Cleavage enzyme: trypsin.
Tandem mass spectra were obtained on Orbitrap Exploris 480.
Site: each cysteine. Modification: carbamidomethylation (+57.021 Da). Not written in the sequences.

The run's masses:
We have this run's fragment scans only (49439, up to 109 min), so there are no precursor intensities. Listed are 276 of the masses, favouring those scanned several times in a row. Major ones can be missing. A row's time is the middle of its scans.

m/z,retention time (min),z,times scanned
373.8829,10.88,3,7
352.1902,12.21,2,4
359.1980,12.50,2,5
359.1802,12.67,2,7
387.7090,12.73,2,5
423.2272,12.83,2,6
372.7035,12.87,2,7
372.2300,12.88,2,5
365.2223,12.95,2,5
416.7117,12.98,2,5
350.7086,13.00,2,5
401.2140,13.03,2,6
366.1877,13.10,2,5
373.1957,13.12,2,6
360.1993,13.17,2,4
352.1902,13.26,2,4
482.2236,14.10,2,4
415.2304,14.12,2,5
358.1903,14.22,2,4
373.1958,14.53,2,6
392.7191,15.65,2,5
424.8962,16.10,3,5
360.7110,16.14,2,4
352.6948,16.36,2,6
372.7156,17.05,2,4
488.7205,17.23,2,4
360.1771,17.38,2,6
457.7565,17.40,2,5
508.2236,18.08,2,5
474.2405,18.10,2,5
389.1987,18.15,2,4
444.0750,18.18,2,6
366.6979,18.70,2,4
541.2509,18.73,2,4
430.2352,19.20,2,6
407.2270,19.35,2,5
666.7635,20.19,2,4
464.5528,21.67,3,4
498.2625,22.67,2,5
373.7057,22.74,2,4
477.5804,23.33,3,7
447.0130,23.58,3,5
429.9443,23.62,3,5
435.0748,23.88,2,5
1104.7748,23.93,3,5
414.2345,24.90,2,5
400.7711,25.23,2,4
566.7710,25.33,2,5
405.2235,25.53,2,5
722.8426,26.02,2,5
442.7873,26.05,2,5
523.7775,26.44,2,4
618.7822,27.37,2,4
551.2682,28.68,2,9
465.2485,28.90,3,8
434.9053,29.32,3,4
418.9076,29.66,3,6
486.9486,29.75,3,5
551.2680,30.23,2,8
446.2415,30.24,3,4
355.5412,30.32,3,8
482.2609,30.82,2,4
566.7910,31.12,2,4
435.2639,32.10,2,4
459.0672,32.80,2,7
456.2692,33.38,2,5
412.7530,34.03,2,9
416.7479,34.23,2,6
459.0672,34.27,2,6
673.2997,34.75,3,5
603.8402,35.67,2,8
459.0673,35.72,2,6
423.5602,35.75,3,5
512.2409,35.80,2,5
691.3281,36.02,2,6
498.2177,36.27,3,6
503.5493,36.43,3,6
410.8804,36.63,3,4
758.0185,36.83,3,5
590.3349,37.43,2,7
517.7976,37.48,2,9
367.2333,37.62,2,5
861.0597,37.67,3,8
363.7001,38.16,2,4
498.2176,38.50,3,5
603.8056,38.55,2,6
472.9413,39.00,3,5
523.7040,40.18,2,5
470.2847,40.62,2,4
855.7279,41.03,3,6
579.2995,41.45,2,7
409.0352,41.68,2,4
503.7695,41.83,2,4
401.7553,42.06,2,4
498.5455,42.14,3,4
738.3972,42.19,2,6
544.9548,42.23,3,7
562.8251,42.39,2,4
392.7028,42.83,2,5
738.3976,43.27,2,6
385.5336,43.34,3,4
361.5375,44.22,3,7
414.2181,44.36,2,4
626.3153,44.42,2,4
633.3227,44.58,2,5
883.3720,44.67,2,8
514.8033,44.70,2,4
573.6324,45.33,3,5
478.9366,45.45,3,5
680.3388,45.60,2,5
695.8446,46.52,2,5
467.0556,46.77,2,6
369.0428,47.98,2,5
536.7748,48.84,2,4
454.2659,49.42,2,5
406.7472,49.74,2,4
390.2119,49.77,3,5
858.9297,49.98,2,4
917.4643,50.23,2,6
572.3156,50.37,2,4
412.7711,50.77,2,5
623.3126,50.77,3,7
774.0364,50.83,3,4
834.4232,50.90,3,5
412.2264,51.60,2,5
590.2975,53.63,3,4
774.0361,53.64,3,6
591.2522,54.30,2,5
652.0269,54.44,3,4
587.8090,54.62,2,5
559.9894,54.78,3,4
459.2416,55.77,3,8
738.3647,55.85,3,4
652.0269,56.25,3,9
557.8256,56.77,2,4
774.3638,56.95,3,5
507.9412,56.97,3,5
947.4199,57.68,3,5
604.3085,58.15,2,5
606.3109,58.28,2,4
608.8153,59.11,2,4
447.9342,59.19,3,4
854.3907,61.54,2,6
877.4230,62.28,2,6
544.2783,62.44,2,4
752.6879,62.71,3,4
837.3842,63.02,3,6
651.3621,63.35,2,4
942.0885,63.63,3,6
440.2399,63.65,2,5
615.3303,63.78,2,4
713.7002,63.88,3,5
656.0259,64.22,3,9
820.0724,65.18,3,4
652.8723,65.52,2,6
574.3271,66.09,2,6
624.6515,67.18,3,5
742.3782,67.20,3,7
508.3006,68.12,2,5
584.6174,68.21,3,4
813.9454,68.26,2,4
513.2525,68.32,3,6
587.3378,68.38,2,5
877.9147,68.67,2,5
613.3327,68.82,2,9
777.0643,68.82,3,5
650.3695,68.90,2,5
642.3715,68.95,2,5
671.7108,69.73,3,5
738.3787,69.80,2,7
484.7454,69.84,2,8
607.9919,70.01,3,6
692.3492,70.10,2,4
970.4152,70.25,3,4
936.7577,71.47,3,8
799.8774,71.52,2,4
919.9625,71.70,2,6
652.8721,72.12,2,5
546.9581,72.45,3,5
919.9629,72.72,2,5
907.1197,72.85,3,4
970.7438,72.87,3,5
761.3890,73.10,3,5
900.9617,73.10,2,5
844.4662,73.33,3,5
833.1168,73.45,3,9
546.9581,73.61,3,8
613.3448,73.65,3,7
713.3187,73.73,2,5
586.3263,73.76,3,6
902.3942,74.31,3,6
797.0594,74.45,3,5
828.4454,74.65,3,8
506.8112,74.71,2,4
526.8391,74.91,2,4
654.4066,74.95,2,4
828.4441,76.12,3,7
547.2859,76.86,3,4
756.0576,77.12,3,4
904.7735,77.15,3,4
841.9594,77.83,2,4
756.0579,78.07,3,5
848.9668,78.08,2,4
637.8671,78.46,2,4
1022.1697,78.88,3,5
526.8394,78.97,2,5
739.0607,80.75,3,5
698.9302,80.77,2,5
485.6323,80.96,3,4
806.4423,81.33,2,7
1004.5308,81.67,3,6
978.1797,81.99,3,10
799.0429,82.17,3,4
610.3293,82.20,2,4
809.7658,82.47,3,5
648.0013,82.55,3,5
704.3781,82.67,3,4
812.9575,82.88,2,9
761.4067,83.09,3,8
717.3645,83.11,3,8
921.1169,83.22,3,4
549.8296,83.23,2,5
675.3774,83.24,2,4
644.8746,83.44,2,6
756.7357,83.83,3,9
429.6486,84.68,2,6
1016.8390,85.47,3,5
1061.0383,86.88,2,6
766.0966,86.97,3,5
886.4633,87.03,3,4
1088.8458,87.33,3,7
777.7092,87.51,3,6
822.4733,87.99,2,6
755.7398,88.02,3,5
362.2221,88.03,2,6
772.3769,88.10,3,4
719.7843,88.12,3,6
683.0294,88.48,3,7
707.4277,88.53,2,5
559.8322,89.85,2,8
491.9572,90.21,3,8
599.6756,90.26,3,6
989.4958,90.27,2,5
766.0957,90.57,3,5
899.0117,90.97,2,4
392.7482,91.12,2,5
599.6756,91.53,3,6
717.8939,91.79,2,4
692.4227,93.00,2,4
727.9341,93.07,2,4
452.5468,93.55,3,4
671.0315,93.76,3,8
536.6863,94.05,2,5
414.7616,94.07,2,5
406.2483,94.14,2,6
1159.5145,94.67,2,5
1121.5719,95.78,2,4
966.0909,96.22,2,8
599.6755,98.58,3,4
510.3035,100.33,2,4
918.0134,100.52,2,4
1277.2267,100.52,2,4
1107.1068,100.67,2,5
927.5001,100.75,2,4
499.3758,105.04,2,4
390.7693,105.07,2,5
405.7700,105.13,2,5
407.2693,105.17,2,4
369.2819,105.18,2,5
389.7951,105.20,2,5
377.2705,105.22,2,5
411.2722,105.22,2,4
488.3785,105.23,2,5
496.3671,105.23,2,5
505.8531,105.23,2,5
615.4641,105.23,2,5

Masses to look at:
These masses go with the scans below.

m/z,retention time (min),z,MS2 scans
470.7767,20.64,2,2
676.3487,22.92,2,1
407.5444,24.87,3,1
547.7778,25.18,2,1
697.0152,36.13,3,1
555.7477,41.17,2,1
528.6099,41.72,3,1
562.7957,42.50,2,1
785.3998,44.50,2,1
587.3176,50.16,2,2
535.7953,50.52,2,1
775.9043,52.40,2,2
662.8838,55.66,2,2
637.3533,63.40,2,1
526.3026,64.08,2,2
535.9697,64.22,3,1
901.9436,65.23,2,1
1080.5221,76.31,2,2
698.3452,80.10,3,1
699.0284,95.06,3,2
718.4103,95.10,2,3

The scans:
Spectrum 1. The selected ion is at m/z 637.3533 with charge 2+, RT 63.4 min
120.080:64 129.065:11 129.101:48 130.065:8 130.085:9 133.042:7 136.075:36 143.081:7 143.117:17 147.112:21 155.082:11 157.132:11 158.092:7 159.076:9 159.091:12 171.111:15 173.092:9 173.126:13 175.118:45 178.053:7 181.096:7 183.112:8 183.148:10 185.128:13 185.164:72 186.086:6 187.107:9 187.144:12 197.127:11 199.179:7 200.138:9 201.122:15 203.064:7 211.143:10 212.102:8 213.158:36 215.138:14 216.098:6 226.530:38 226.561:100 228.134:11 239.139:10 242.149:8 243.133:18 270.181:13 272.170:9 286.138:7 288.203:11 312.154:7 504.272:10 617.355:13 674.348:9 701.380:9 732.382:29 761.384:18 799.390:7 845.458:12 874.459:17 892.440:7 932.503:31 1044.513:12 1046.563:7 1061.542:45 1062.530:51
Annotation: y1 +R at 175.12 | y4 +EIS at 504.27 | y5 +L at 617.36 | y6 +D at 732.38 | y7 +I at 845.46 | y9 +TD at 1061.54 | b2 +LV at 213.16 | y1-NH3 at 158.09 | y9-NH3 at 1044.51 | a2 at 185.16
Call: LVTDIDLEISR (confidence 90%)

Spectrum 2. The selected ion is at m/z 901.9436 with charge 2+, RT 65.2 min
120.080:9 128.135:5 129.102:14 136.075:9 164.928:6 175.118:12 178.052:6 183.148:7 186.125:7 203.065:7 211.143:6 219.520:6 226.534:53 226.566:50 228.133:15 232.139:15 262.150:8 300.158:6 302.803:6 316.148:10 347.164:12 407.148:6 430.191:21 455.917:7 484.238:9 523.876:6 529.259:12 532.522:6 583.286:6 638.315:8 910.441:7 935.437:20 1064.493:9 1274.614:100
Annotation: y1 +R at 175.12 | y2 +G at 232.14 | y3 +D at 347.16 | y9 at 935.44 | y12 +PLE at 1274.61 | b2 +SD at 203.07 | b3 +L at 316.15 | b4 +N at 430.19 | b5 +V at 529.26 | internal PL-CO at 183.15 | internal PL at 211.14 | internal LN at 228.13
Call: SDLNVPLEGTTITDDGR (confidence 99%)

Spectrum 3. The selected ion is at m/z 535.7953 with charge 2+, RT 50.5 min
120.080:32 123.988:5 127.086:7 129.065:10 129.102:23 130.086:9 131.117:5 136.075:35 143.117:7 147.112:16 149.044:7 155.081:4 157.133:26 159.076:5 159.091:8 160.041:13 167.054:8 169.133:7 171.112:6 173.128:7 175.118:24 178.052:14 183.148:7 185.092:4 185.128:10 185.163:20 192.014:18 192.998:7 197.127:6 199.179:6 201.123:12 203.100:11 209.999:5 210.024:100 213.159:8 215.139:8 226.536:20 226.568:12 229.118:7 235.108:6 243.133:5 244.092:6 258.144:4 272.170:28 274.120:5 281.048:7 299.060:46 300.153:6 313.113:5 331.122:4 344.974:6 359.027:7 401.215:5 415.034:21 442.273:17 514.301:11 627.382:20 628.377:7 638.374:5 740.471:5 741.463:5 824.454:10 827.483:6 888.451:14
Annotation: y1 +R at 175.12 | y2 +P at 272.17 | y3 +E at 401.22 | y4 +L at 514.30 | y5 +L at 627.38 | y6 +L at 740.47 | y7 +S at 827.48 | b2 +AG at 129.07 | b3 +D at 244.09 | b4 +S at 331.12 | b4-H2O at 313.11
Call: AGDSLLLEPR (confidence 99%)

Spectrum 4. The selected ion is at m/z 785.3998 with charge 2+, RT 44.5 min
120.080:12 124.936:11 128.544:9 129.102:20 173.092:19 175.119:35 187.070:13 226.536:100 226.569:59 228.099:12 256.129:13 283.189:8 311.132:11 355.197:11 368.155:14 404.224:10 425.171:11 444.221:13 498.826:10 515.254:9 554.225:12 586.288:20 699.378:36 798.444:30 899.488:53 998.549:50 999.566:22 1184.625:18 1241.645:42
Annotation: y1 +R at 175.12 | y4 +GPD at 444.22 | y5 +A at 515.25 | y6 +A at 586.29 | y7 +L at 699.38 | y8 +V at 798.44 | y9 +T at 899.49 | y10 +V at 998.55 | y12 +GE at 1184.63 | y13 +G at 1241.65 | b3-H2O at 311.13 | b4-H2O at 368.16 | b5-H2O at 425.17 | b6-H2O at 554.23 | a2 at 173.09 | internal GE at 187.07
Call: EAQGGEVTVLAAGPDR (confidence 99%)

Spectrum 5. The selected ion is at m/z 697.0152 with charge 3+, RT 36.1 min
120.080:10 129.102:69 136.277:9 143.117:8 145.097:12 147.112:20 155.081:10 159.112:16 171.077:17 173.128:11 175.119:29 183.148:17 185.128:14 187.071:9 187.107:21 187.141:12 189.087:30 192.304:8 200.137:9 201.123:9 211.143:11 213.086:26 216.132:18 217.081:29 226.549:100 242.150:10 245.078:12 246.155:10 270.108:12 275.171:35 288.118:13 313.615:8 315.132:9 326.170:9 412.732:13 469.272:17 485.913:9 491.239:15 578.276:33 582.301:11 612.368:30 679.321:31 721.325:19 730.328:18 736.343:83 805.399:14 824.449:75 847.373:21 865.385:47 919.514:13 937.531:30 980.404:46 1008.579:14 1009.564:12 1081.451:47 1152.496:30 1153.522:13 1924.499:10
Annotation: y1 +K at 147.11 | y3 +GA at 275.17 | y5 +TD at 491.24 | y6 +S at 578.28 | y7 +T at 679.32 | y8 +G at 736.34 | y9 +E at 865.39 | y10 +D at 980.40 | y11 +T at 1081.45 | y12 +A at 1152.50 | b2 +VS at 187.11 | b6 at 612.37 | b8 +PD at 824.45 | b8^2 at 412.73 | b9 +L at 937.53 | b9^2 at 469.27 | b10 +A at 1008.58 | y1-H2O at 129.10 | y2-H2O at 200.14 | y2-NH3 at 201.12 | y9-H2O at 847.37 | y15-H2O^2 at 730.33 | b9-H2O at 919.51 | a2 at 159.11 | internal TS-H2O at 171.08 | internal PI-CO at 183.15 | internal LA at 185.13 | internal EG at 187.07 | internal TS at 189.09 | internal PI at 211.14 | internal PD at 213.09 | internal SK at 216.13 | internal TD at 217.08 | internal ATD-H2O at 270.11 | internal ATD at 288.12 | internal IPD at 326.17
Call: VSSKPIPDLATDEGTSTDGAK (confidence 99%)

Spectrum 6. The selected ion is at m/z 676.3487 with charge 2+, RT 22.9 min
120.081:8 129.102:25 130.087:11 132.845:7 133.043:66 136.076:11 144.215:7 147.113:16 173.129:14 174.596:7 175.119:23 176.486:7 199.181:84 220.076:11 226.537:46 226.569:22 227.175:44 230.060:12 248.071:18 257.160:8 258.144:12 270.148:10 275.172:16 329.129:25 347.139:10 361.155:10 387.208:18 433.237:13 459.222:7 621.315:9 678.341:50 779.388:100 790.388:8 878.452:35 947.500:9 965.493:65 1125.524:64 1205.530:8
Annotation: y1 +K at 147.11 | y2 +Q at 275.17 | y4 +SA at 433.24 | y6 +ST at 621.32 | y7 +G at 678.34 | y8 +T at 779.39 | y9 +V at 878.45 | y10 +S at 965.49 | y11 +C at 1125.52 | b2 +IL at 227.18 | b3 +C at 387.21 | y1-H2O at 129.10 | y1-NH3 at 130.09 | y2-H2O at 257.16 | y2-NH3 at 258.14 | a2 at 199.18 | internal CS-CO at 220.08 | internal CS-H2O at 230.06 | internal CS at 248.07 | internal CSV-H2O at 329.13 | internal CSV at 347.14 | internal LCS at 361.16 | imm. C(cam) at 133.04
Call: ILCSVTGSTSAQK (confidence 99%)

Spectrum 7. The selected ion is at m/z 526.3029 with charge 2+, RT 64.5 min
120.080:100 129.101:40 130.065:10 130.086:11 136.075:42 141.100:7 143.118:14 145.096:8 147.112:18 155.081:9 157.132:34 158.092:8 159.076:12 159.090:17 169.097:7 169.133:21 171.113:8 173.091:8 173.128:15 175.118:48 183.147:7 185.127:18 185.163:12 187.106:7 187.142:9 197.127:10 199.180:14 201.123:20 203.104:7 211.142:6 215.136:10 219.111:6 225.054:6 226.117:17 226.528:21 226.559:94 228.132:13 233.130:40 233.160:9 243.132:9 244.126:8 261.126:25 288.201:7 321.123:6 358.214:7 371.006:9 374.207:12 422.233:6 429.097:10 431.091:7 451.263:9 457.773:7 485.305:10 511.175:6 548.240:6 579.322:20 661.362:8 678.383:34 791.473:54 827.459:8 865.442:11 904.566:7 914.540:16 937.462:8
Annotation: y1 +R at 175.12 | y2 +L at 288.20 | y3 +Y at 451.26 | y5 +AG at 579.32 | y6 +V at 678.38 | y7 +I at 791.47 | y8 +L at 904.57 | b2 +M(+15.99)L at 261.13 | b3 +I at 374.21 | y1-NH3 at 158.09 | y6-NH3 at 661.36 | b2-CH4SO at 197.13 | a2 at 233.13 | internal VAG at 228.13 | imm. Y at 136.08
Call: M(+15.99)LIVAGYLR (confidence 99%)

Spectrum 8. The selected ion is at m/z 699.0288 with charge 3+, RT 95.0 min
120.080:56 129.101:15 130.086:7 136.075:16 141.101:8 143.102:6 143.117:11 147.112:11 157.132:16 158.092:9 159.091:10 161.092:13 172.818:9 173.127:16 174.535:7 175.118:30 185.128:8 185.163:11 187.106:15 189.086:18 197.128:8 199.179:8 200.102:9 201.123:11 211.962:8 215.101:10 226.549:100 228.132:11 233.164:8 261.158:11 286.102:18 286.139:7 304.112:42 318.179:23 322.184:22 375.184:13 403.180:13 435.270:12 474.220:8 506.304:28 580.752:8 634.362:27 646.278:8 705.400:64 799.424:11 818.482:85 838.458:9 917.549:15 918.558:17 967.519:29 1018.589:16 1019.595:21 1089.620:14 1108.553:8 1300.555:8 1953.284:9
Annotation: y1 +R at 175.12 | y2 +F at 322.18 | y3 +I at 435.27 | y4 +A at 506.30 | y5 +Q at 634.36 | y6 +A at 705.40 | y7 +L at 818.48 | y8 +V at 917.55 | y9 +T at 1018.59 | y10 +A at 1089.62 | b2 +TS at 189.09 | b3 +D at 304.11 | b4 +V at 403.18 | b5 +A at 474.22 | y1-NH3 at 158.09 | b3-H2O at 286.10 | a2 at 161.09 | a4 at 375.18 | internal LA-CO at 157.13 | internal TV-CO at 173.13 | internal LA at 185.13 | internal DV-CO at 187.11 | internal AQ at 200.10 | internal TV at 201.12 | internal DV at 215.10 | internal VAG at 228.13 | internal IF-CO at 233.16 | internal IF at 261.16 | internal DVA at 286.14 | imm. F at 120.08 | y8 M+1 at 918.56
Call: TSDVAGDGTTTATVLAQAIFR (confidence 99%)

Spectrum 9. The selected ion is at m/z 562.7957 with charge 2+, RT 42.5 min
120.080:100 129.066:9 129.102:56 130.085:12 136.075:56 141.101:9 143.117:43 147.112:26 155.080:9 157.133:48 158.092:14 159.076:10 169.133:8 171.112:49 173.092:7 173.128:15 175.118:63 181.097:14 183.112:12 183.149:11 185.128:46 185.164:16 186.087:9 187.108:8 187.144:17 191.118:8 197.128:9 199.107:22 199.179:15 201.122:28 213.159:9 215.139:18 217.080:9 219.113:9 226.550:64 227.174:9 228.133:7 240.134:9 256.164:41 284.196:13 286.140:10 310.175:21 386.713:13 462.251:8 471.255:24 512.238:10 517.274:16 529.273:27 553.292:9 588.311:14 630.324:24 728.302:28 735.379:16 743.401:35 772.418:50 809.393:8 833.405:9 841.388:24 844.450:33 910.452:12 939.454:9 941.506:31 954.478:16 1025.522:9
Annotation: y1 +K at 147.11 | y2 +Y at 310.18 | y4 +SD at 512.24 | y6 +SE at 728.30 | y7 +L at 841.39 | y8 +I at 954.48 | y9 +A at 1025.52 | b2 +VA at 171.11 | b3 +I at 284.20 | y1-H2O at 129.10 | y1-NH3 at 130.09 | a2 at 143.12 | imm. Y at 136.08
Call: VAILSESDYK (confidence 95%)

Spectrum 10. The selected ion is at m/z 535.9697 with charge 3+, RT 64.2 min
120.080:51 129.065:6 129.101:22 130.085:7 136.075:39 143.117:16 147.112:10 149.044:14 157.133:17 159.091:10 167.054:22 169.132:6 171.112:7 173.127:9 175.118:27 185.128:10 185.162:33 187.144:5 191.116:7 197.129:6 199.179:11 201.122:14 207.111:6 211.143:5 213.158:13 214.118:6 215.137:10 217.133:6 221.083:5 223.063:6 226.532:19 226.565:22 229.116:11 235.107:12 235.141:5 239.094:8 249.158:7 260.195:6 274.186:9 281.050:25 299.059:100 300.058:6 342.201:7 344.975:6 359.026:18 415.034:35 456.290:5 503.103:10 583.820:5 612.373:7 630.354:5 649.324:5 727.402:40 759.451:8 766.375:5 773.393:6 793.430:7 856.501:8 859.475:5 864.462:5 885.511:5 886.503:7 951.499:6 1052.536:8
Annotation: y1 +R at 175.12 | y2 +V at 274.19 | y6 at 630.35 | y7 +P at 727.40 | y8 +H at 864.46 | y9 +S at 951.50 | y10 +T at 1052.54 | b2 +VI at 213.16 | a2 at 185.16
Call: VIDLLTSHPGLGEVR (confidence 99%)

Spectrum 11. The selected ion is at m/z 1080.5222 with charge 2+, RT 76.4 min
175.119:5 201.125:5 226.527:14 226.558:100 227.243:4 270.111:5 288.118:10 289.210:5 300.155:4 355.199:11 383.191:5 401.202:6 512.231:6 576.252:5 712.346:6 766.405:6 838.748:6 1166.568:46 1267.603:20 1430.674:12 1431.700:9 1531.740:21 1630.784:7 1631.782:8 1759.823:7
Annotation: y1 +R at 175.12 | y6 at 766.41 | y10 at 1166.57 | y11 +T at 1267.60 | y12 +Y at 1430.67 | y13 +T at 1531.74 | y14 +V at 1630.78 | y15 +E at 1759.82 | b3 +ETG at 288.12 | b4 +I at 401.20 | b3-H2O at 270.11 | b4-H2O at 383.19 | b5-H2O at 512.23 | b7-H2O at 712.35 | internal GIE at 300.16 | y14 M+1 at 1631.78
Call: ETGIEVTYTPSTDFTTEIR (confidence 99%)

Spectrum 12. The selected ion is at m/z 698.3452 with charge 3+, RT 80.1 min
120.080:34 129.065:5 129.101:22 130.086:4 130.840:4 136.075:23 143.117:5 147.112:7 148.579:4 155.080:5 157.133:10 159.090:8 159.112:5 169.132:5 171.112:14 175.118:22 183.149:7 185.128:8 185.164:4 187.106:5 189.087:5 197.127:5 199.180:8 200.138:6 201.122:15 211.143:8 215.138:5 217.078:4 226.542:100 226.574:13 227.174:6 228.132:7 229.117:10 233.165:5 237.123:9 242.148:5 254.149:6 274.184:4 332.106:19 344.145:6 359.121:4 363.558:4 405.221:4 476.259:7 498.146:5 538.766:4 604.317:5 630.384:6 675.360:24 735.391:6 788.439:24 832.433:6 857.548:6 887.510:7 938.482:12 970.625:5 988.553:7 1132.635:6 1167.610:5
Annotation: y1 +R at 175.12 | y2 +V at 274.18 | y3 +M at 405.22 | y4 +A at 476.26 | y5 +Q at 604.32 | y6 +A at 675.36 | y7 +L at 788.44 | y8 +V at 887.51 | y9 +T at 988.55 | b2 +TD at 217.08 | b3 +D at 332.11 | a2 at 189.09 | internal VAG at 228.13
Call: TDDVAGDGTTTATVLAQAMVR (confidence 99%)

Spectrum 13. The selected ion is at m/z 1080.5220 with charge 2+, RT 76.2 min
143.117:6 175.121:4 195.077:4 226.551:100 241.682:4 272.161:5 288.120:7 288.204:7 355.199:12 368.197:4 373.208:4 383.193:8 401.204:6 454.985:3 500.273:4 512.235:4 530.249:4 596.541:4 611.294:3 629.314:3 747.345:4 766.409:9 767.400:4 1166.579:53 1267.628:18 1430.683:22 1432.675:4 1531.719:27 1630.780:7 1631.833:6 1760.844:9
Same precursor as scan 11 and at about the same time. Shared peaks include scan 11's b4, y1, y6, y10, y11, y12, y13 and y14.
Annotation: y1 +R at 175.12 | y2 +I at 288.20 | y6 at 766.41 | y10 at 1166.58 | y11 +T at 1267.63 | y12 +Y at 1430.68 | y13 +T at 1531.72 | y14 +V at 1630.78 | b3 +ETG at 288.12 | b4 +I at 401.20 | b5 +E at 530.25 | b6 +V at 629.31 | y4-H2O at 500.27 | b4-H2O at 383.19 | b5-H2O at 512.24 | b6-H2O at 611.29 | a4 at 373.21 | internal TGI at 272.16
Call: ETGIEVTYTPSTDFTTEIR (confidence 99%)

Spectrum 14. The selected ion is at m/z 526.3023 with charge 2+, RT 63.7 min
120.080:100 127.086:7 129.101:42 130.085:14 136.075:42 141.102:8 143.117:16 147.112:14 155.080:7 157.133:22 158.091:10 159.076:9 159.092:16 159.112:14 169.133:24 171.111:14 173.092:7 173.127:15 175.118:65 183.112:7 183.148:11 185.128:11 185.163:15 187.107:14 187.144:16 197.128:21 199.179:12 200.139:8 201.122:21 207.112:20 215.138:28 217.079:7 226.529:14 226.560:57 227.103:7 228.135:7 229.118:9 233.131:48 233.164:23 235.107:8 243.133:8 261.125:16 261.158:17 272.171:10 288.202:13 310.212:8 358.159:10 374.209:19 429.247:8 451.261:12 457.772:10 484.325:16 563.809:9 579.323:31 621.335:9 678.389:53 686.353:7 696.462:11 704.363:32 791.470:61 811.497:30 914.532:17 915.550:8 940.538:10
The same precursor as scan 7. Recurring here: scan 7's b2, b3, y1, y2, y3, y5, y6 and y7.
Annotation: y1 +R at 175.12 | y2 +L at 288.20 | y3 +Y at 451.26 | y5 +AG at 579.32 | y6 +V at 678.39 | y7 +I at 791.47 | b2 +M(+15.99)L at 261.13 | b3 +I at 374.21 | y1-NH3 at 158.09 | b2-CH4SO at 197.13 | b3-CH4SO at 310.21 | a2 at 233.13 | internal VAG at 228.14 | imm. Y at 136.08
Call: M(+15.99)LIVAGYLR (confidence 99%)

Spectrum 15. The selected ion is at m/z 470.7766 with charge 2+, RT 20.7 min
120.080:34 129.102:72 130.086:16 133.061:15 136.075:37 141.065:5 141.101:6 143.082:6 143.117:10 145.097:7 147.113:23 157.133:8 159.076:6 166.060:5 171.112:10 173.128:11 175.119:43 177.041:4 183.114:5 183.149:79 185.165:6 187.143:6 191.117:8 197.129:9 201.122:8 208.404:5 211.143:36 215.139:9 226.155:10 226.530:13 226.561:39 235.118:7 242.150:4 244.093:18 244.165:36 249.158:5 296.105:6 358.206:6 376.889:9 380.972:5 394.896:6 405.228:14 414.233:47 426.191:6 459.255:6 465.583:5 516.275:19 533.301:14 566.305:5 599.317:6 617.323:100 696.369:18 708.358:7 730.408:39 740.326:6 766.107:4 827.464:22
Annotation: y1 +K at 147.11 | y2 +P at 244.17 | y3 +N at 358.21 | y4 +T at 459.26 | y5 +G at 516.28 | y6 +T at 617.32 | y7 +I at 730.41 | y8 +P at 827.46 | y8^2 at 414.23 | b2 +IP at 211.14 | y1-H2O at 129.10 | y1-NH3 at 130.09 | y2-H2O at 226.16 | y6-H2O at 599.32 | y8-H2O^2 at 405.23 | a2 at 183.15 | internal TG-H2O at 141.07 | internal TG at 159.08 | internal IT-CO at 187.14 | internal IT-H2O at 197.13 | internal IT at 215.14
Call: IPITGTNPK (confidence 99%)

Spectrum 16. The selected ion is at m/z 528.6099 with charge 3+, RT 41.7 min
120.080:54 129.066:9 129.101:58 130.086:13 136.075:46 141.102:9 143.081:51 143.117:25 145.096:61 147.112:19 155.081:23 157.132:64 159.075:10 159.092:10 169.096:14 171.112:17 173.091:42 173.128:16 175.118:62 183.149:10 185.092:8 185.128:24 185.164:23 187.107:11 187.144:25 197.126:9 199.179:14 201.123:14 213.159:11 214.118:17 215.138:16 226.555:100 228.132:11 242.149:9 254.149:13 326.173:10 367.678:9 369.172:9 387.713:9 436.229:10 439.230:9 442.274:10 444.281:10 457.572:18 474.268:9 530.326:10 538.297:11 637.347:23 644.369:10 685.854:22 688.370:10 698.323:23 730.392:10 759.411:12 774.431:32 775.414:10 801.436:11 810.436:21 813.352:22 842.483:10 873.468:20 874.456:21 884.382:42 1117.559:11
Annotation: y1 +R at 175.12 | y3 +YT at 439.23 | y4 +V at 538.30 | y6 +HV at 774.43 | y6^2 at 387.71 | y9 +DEV at 1117.56 | y12^2 +PGV at 685.85 | y12^3 at 457.57 | b2 +AA at 143.08 | b3 +A at 214.12 | imm. Y at 136.08
Call: AAAPGVDEVHVVYTR (confidence 99%)

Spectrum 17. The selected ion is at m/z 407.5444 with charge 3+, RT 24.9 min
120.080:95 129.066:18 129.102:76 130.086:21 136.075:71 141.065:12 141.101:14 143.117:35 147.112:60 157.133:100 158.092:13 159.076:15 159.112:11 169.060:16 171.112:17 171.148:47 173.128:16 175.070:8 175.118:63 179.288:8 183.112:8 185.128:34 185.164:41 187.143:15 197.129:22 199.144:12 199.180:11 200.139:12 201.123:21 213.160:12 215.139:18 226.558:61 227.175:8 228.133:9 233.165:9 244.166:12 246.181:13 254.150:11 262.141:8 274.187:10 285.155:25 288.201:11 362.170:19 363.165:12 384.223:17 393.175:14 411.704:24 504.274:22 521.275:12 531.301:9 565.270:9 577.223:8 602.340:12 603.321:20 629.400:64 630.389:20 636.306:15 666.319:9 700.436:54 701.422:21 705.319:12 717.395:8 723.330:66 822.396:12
Annotation: y1 +K at 147.11 | y2 +D at 262.14 | y3 +M at 393.18 | y4 +K at 521.28 | y5 +D at 636.31 | y6 +S at 723.33 | y6^2 at 362.17 | y7 +V at 822.40 | y7^2 at 411.70 | y1-H2O at 129.10 | y1-NH3 at 130.09 | y6-H2O at 705.32 | b2-H2O at 169.06 | a2 at 159.08
Call: EGLVVSDKMDK (confidence 98%)

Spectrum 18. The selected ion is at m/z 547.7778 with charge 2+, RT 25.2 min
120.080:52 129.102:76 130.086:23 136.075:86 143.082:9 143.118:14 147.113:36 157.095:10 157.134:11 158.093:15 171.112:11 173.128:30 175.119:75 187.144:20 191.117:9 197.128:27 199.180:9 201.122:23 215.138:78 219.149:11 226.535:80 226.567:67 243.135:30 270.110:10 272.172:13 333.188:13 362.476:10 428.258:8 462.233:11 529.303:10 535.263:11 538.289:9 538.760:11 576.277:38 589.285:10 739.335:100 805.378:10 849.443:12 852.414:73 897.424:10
Annotation: y1 +R at 175.12 | y3 +SA at 333.19 | y4 +E at 462.23 | y5 +N at 576.28 | y6 +Y at 739.34 | y7 +I at 852.41 | b2 +EI at 243.14 | y1-NH3 at 158.09 | a2 at 215.14 | imm. Y at 136.08
Call: EIIYNESAR (confidence 95%)

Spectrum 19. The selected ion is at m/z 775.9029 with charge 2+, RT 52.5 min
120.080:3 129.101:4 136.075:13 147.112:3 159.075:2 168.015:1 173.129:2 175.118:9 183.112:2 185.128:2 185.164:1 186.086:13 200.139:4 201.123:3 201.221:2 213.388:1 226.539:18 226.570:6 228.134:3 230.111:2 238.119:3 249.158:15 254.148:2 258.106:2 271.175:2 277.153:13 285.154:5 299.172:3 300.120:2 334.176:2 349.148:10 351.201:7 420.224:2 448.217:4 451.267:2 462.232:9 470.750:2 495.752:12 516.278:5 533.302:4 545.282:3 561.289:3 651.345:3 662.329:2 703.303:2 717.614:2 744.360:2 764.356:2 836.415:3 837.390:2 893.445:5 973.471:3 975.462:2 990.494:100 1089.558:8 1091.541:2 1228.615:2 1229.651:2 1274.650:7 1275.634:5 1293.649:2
Annotation: y1 +R at 175.12 | y3 +YL at 451.27 | y5 +AE at 651.35 | y7 +GQ at 836.42 | y8 +G at 893.45 | y9 +P at 990.49 | y9^2 at 495.75 | y10 +V at 1089.56 | y10^2 at 545.28 | y12 +GQ at 1274.65 | b2 +LY at 277.15 | b3 +G at 334.18 | b4 +Q at 462.23 | y2-NH3 at 271.18 | y9-NH3 at 973.47 | a2 at 249.16 | internal GQ at 186.09 | internal QV-CO at 200.14 | internal QV at 228.13 | internal VPG at 254.15 | internal GQV at 285.15 | internal YGQ at 349.15 | internal YGQV at 448.22 | imm. Y at 136.08
Call: LYGQVPGGQAEYLR (confidence 99%)

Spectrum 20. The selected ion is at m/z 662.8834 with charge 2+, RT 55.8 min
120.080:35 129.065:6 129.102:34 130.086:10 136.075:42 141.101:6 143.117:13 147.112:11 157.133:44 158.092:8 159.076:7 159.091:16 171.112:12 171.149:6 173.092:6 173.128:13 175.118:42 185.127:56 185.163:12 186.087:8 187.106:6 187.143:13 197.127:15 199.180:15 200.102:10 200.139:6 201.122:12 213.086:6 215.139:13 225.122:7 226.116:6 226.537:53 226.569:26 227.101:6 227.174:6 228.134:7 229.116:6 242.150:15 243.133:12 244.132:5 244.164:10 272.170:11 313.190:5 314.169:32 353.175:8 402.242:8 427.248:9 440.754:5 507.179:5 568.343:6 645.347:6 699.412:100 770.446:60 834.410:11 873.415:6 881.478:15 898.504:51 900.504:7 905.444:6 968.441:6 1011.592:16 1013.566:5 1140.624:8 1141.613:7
Annotation: y1 +R at 175.12 | y3 +VQ at 402.24 | y6 +PTV at 699.41 | y7 +A at 770.45 | y8 +Q at 898.50 | y9 +L at 1011.59 | y10 +E at 1140.62 | b2 +AL at 185.13 | b3 +E at 314.17 | b4 +L at 427.25 | y1-NH3 at 158.09 | y8-NH3 at 881.48 | y8-H2O^2 at 440.75 | a2 at 157.13 | internal TV-CO at 173.13 | internal QA at 200.10 | internal VQ-CO at 200.14 | internal TV at 201.12 | internal LE-CO at 215.14 | internal LE-H2O at 225.12 | internal VQ at 228.13 | internal LQ at 242.15 | internal LE at 243.13
Call: ALELQAPTVVQR (confidence 99%)

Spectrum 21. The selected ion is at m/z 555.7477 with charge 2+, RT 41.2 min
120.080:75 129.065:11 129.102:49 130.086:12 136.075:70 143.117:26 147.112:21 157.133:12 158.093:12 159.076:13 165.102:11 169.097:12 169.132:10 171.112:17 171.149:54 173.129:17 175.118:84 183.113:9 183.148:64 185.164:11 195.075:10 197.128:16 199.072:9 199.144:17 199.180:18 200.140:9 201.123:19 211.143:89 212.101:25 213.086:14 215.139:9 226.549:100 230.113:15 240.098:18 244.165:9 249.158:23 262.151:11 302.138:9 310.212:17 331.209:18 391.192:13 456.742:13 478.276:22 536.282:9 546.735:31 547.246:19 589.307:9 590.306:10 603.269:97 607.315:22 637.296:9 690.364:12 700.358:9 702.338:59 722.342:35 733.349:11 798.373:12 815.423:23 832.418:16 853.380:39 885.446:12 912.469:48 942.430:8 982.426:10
Annotation: y1 +R at 175.12 | y3 +GV at 331.21 | y4 +F at 478.28 | y5 +E at 607.32 | y6 +D at 722.34 | y7 +M at 853.38 | y8 +E at 982.43 | y1-NH3 at 158.09 | y5-H2O at 589.31 | b2-H2O at 240.10 | a2 at 230.11 | p-H2O^2 at 546.74 | imm. F at 120.08
Call: QEMDEFGVR (confidence 99%)

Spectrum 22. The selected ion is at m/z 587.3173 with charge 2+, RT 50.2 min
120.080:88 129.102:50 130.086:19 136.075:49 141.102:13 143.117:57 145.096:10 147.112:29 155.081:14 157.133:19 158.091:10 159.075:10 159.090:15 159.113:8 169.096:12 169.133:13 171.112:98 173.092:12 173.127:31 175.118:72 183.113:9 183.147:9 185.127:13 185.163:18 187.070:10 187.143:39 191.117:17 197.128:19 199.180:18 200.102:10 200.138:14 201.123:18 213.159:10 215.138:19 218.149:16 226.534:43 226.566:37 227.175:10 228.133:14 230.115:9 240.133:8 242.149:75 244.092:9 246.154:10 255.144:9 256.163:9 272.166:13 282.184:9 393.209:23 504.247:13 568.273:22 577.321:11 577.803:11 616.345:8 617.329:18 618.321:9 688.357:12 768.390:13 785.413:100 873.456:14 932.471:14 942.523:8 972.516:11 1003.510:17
Annotation: y1 +K at 147.11 | y2 +A at 218.15 | y6 at 617.33 | y7 +A at 688.36 | y8 +P at 785.41 | y8^2 at 393.21 | y9 +F at 932.47 | y10 +A at 1003.51 | b2 +VA at 171.11 | b3 +A at 242.15 | y1-H2O at 129.10 | y1-NH3 at 130.09 | y2-H2O at 200.14 | y2-NH3 at 201.12 | y8-NH3 at 768.39 | a2 at 143.12 | internal PA-CO at 141.10 | internal AL-CO at 157.13 | internal DA-CO at 159.08 | internal PA at 169.10 | internal AL at 185.13 | internal DA at 187.07 | internal LN at 228.13 | internal GDA at 244.09 | internal PALNGD at 568.27 | imm. F at 120.08
Call: VAAFPALNGDAK (confidence 99%)

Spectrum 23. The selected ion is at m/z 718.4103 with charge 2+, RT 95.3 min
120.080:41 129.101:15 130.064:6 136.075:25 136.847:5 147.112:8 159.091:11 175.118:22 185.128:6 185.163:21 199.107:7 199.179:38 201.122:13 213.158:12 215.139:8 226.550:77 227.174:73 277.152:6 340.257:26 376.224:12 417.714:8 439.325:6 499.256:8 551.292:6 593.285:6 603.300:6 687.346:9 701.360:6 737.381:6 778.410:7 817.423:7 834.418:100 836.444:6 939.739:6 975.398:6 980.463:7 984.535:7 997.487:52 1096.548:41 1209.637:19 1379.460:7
Annotation: y4 at 551.29 | y5 +W at 737.38 | y6 +P at 834.42 | y6^2 at 417.71 | y7 +Y at 997.49 | y8 +V at 1096.55 | y9 +I at 1209.64 | b2 +LL at 227.17 | b3 +I at 340.26 | b4 +V at 439.33 | y7-NH3 at 980.46 | a2 at 199.18 | internal IV-CO at 185.16 | internal IV at 213.16 | internal IVY at 376.22 | imm. F at 120.08 | imm. Y at 136.08 | imm. W at 159.09
Call: LLIVYPWTQRF (confidence 99%)

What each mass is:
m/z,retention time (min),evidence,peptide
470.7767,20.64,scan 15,IPITGTNPK
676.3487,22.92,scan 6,ILCSVTGSTSAQK
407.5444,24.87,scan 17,EGLVVSDKMDK
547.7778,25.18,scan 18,EIIYNESAR
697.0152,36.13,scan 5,VSSKPIPDLATDEGTSTDGAK
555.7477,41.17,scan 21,QEMDEFGVR
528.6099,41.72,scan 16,AAAPGVDEVHVVYTR
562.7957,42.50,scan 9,VAILSESDYK
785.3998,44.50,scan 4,EAQGGEVTVLAAGPDR
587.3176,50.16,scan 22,VAAFPALNGDAK
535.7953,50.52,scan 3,AGDSLLLEPR
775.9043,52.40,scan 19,LYGQVPGGQAEYLR
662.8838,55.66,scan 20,ALELQAPTVVQR
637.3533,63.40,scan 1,LVTDIDLEISR
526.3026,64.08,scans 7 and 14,M(+15.99)LIVAGYLR
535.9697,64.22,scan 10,VIDLLTSHPGLGEVR
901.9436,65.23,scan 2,SDLNVPLEGTTITDDGR
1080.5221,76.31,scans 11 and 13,ETGIEVTYTPSTDFTTEIR
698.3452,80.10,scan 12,TDDVAGDGTTTATVLAQAMVR
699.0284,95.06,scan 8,TSDVAGDGTTTATVLAQAIFR
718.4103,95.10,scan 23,LLIVYPWTQRF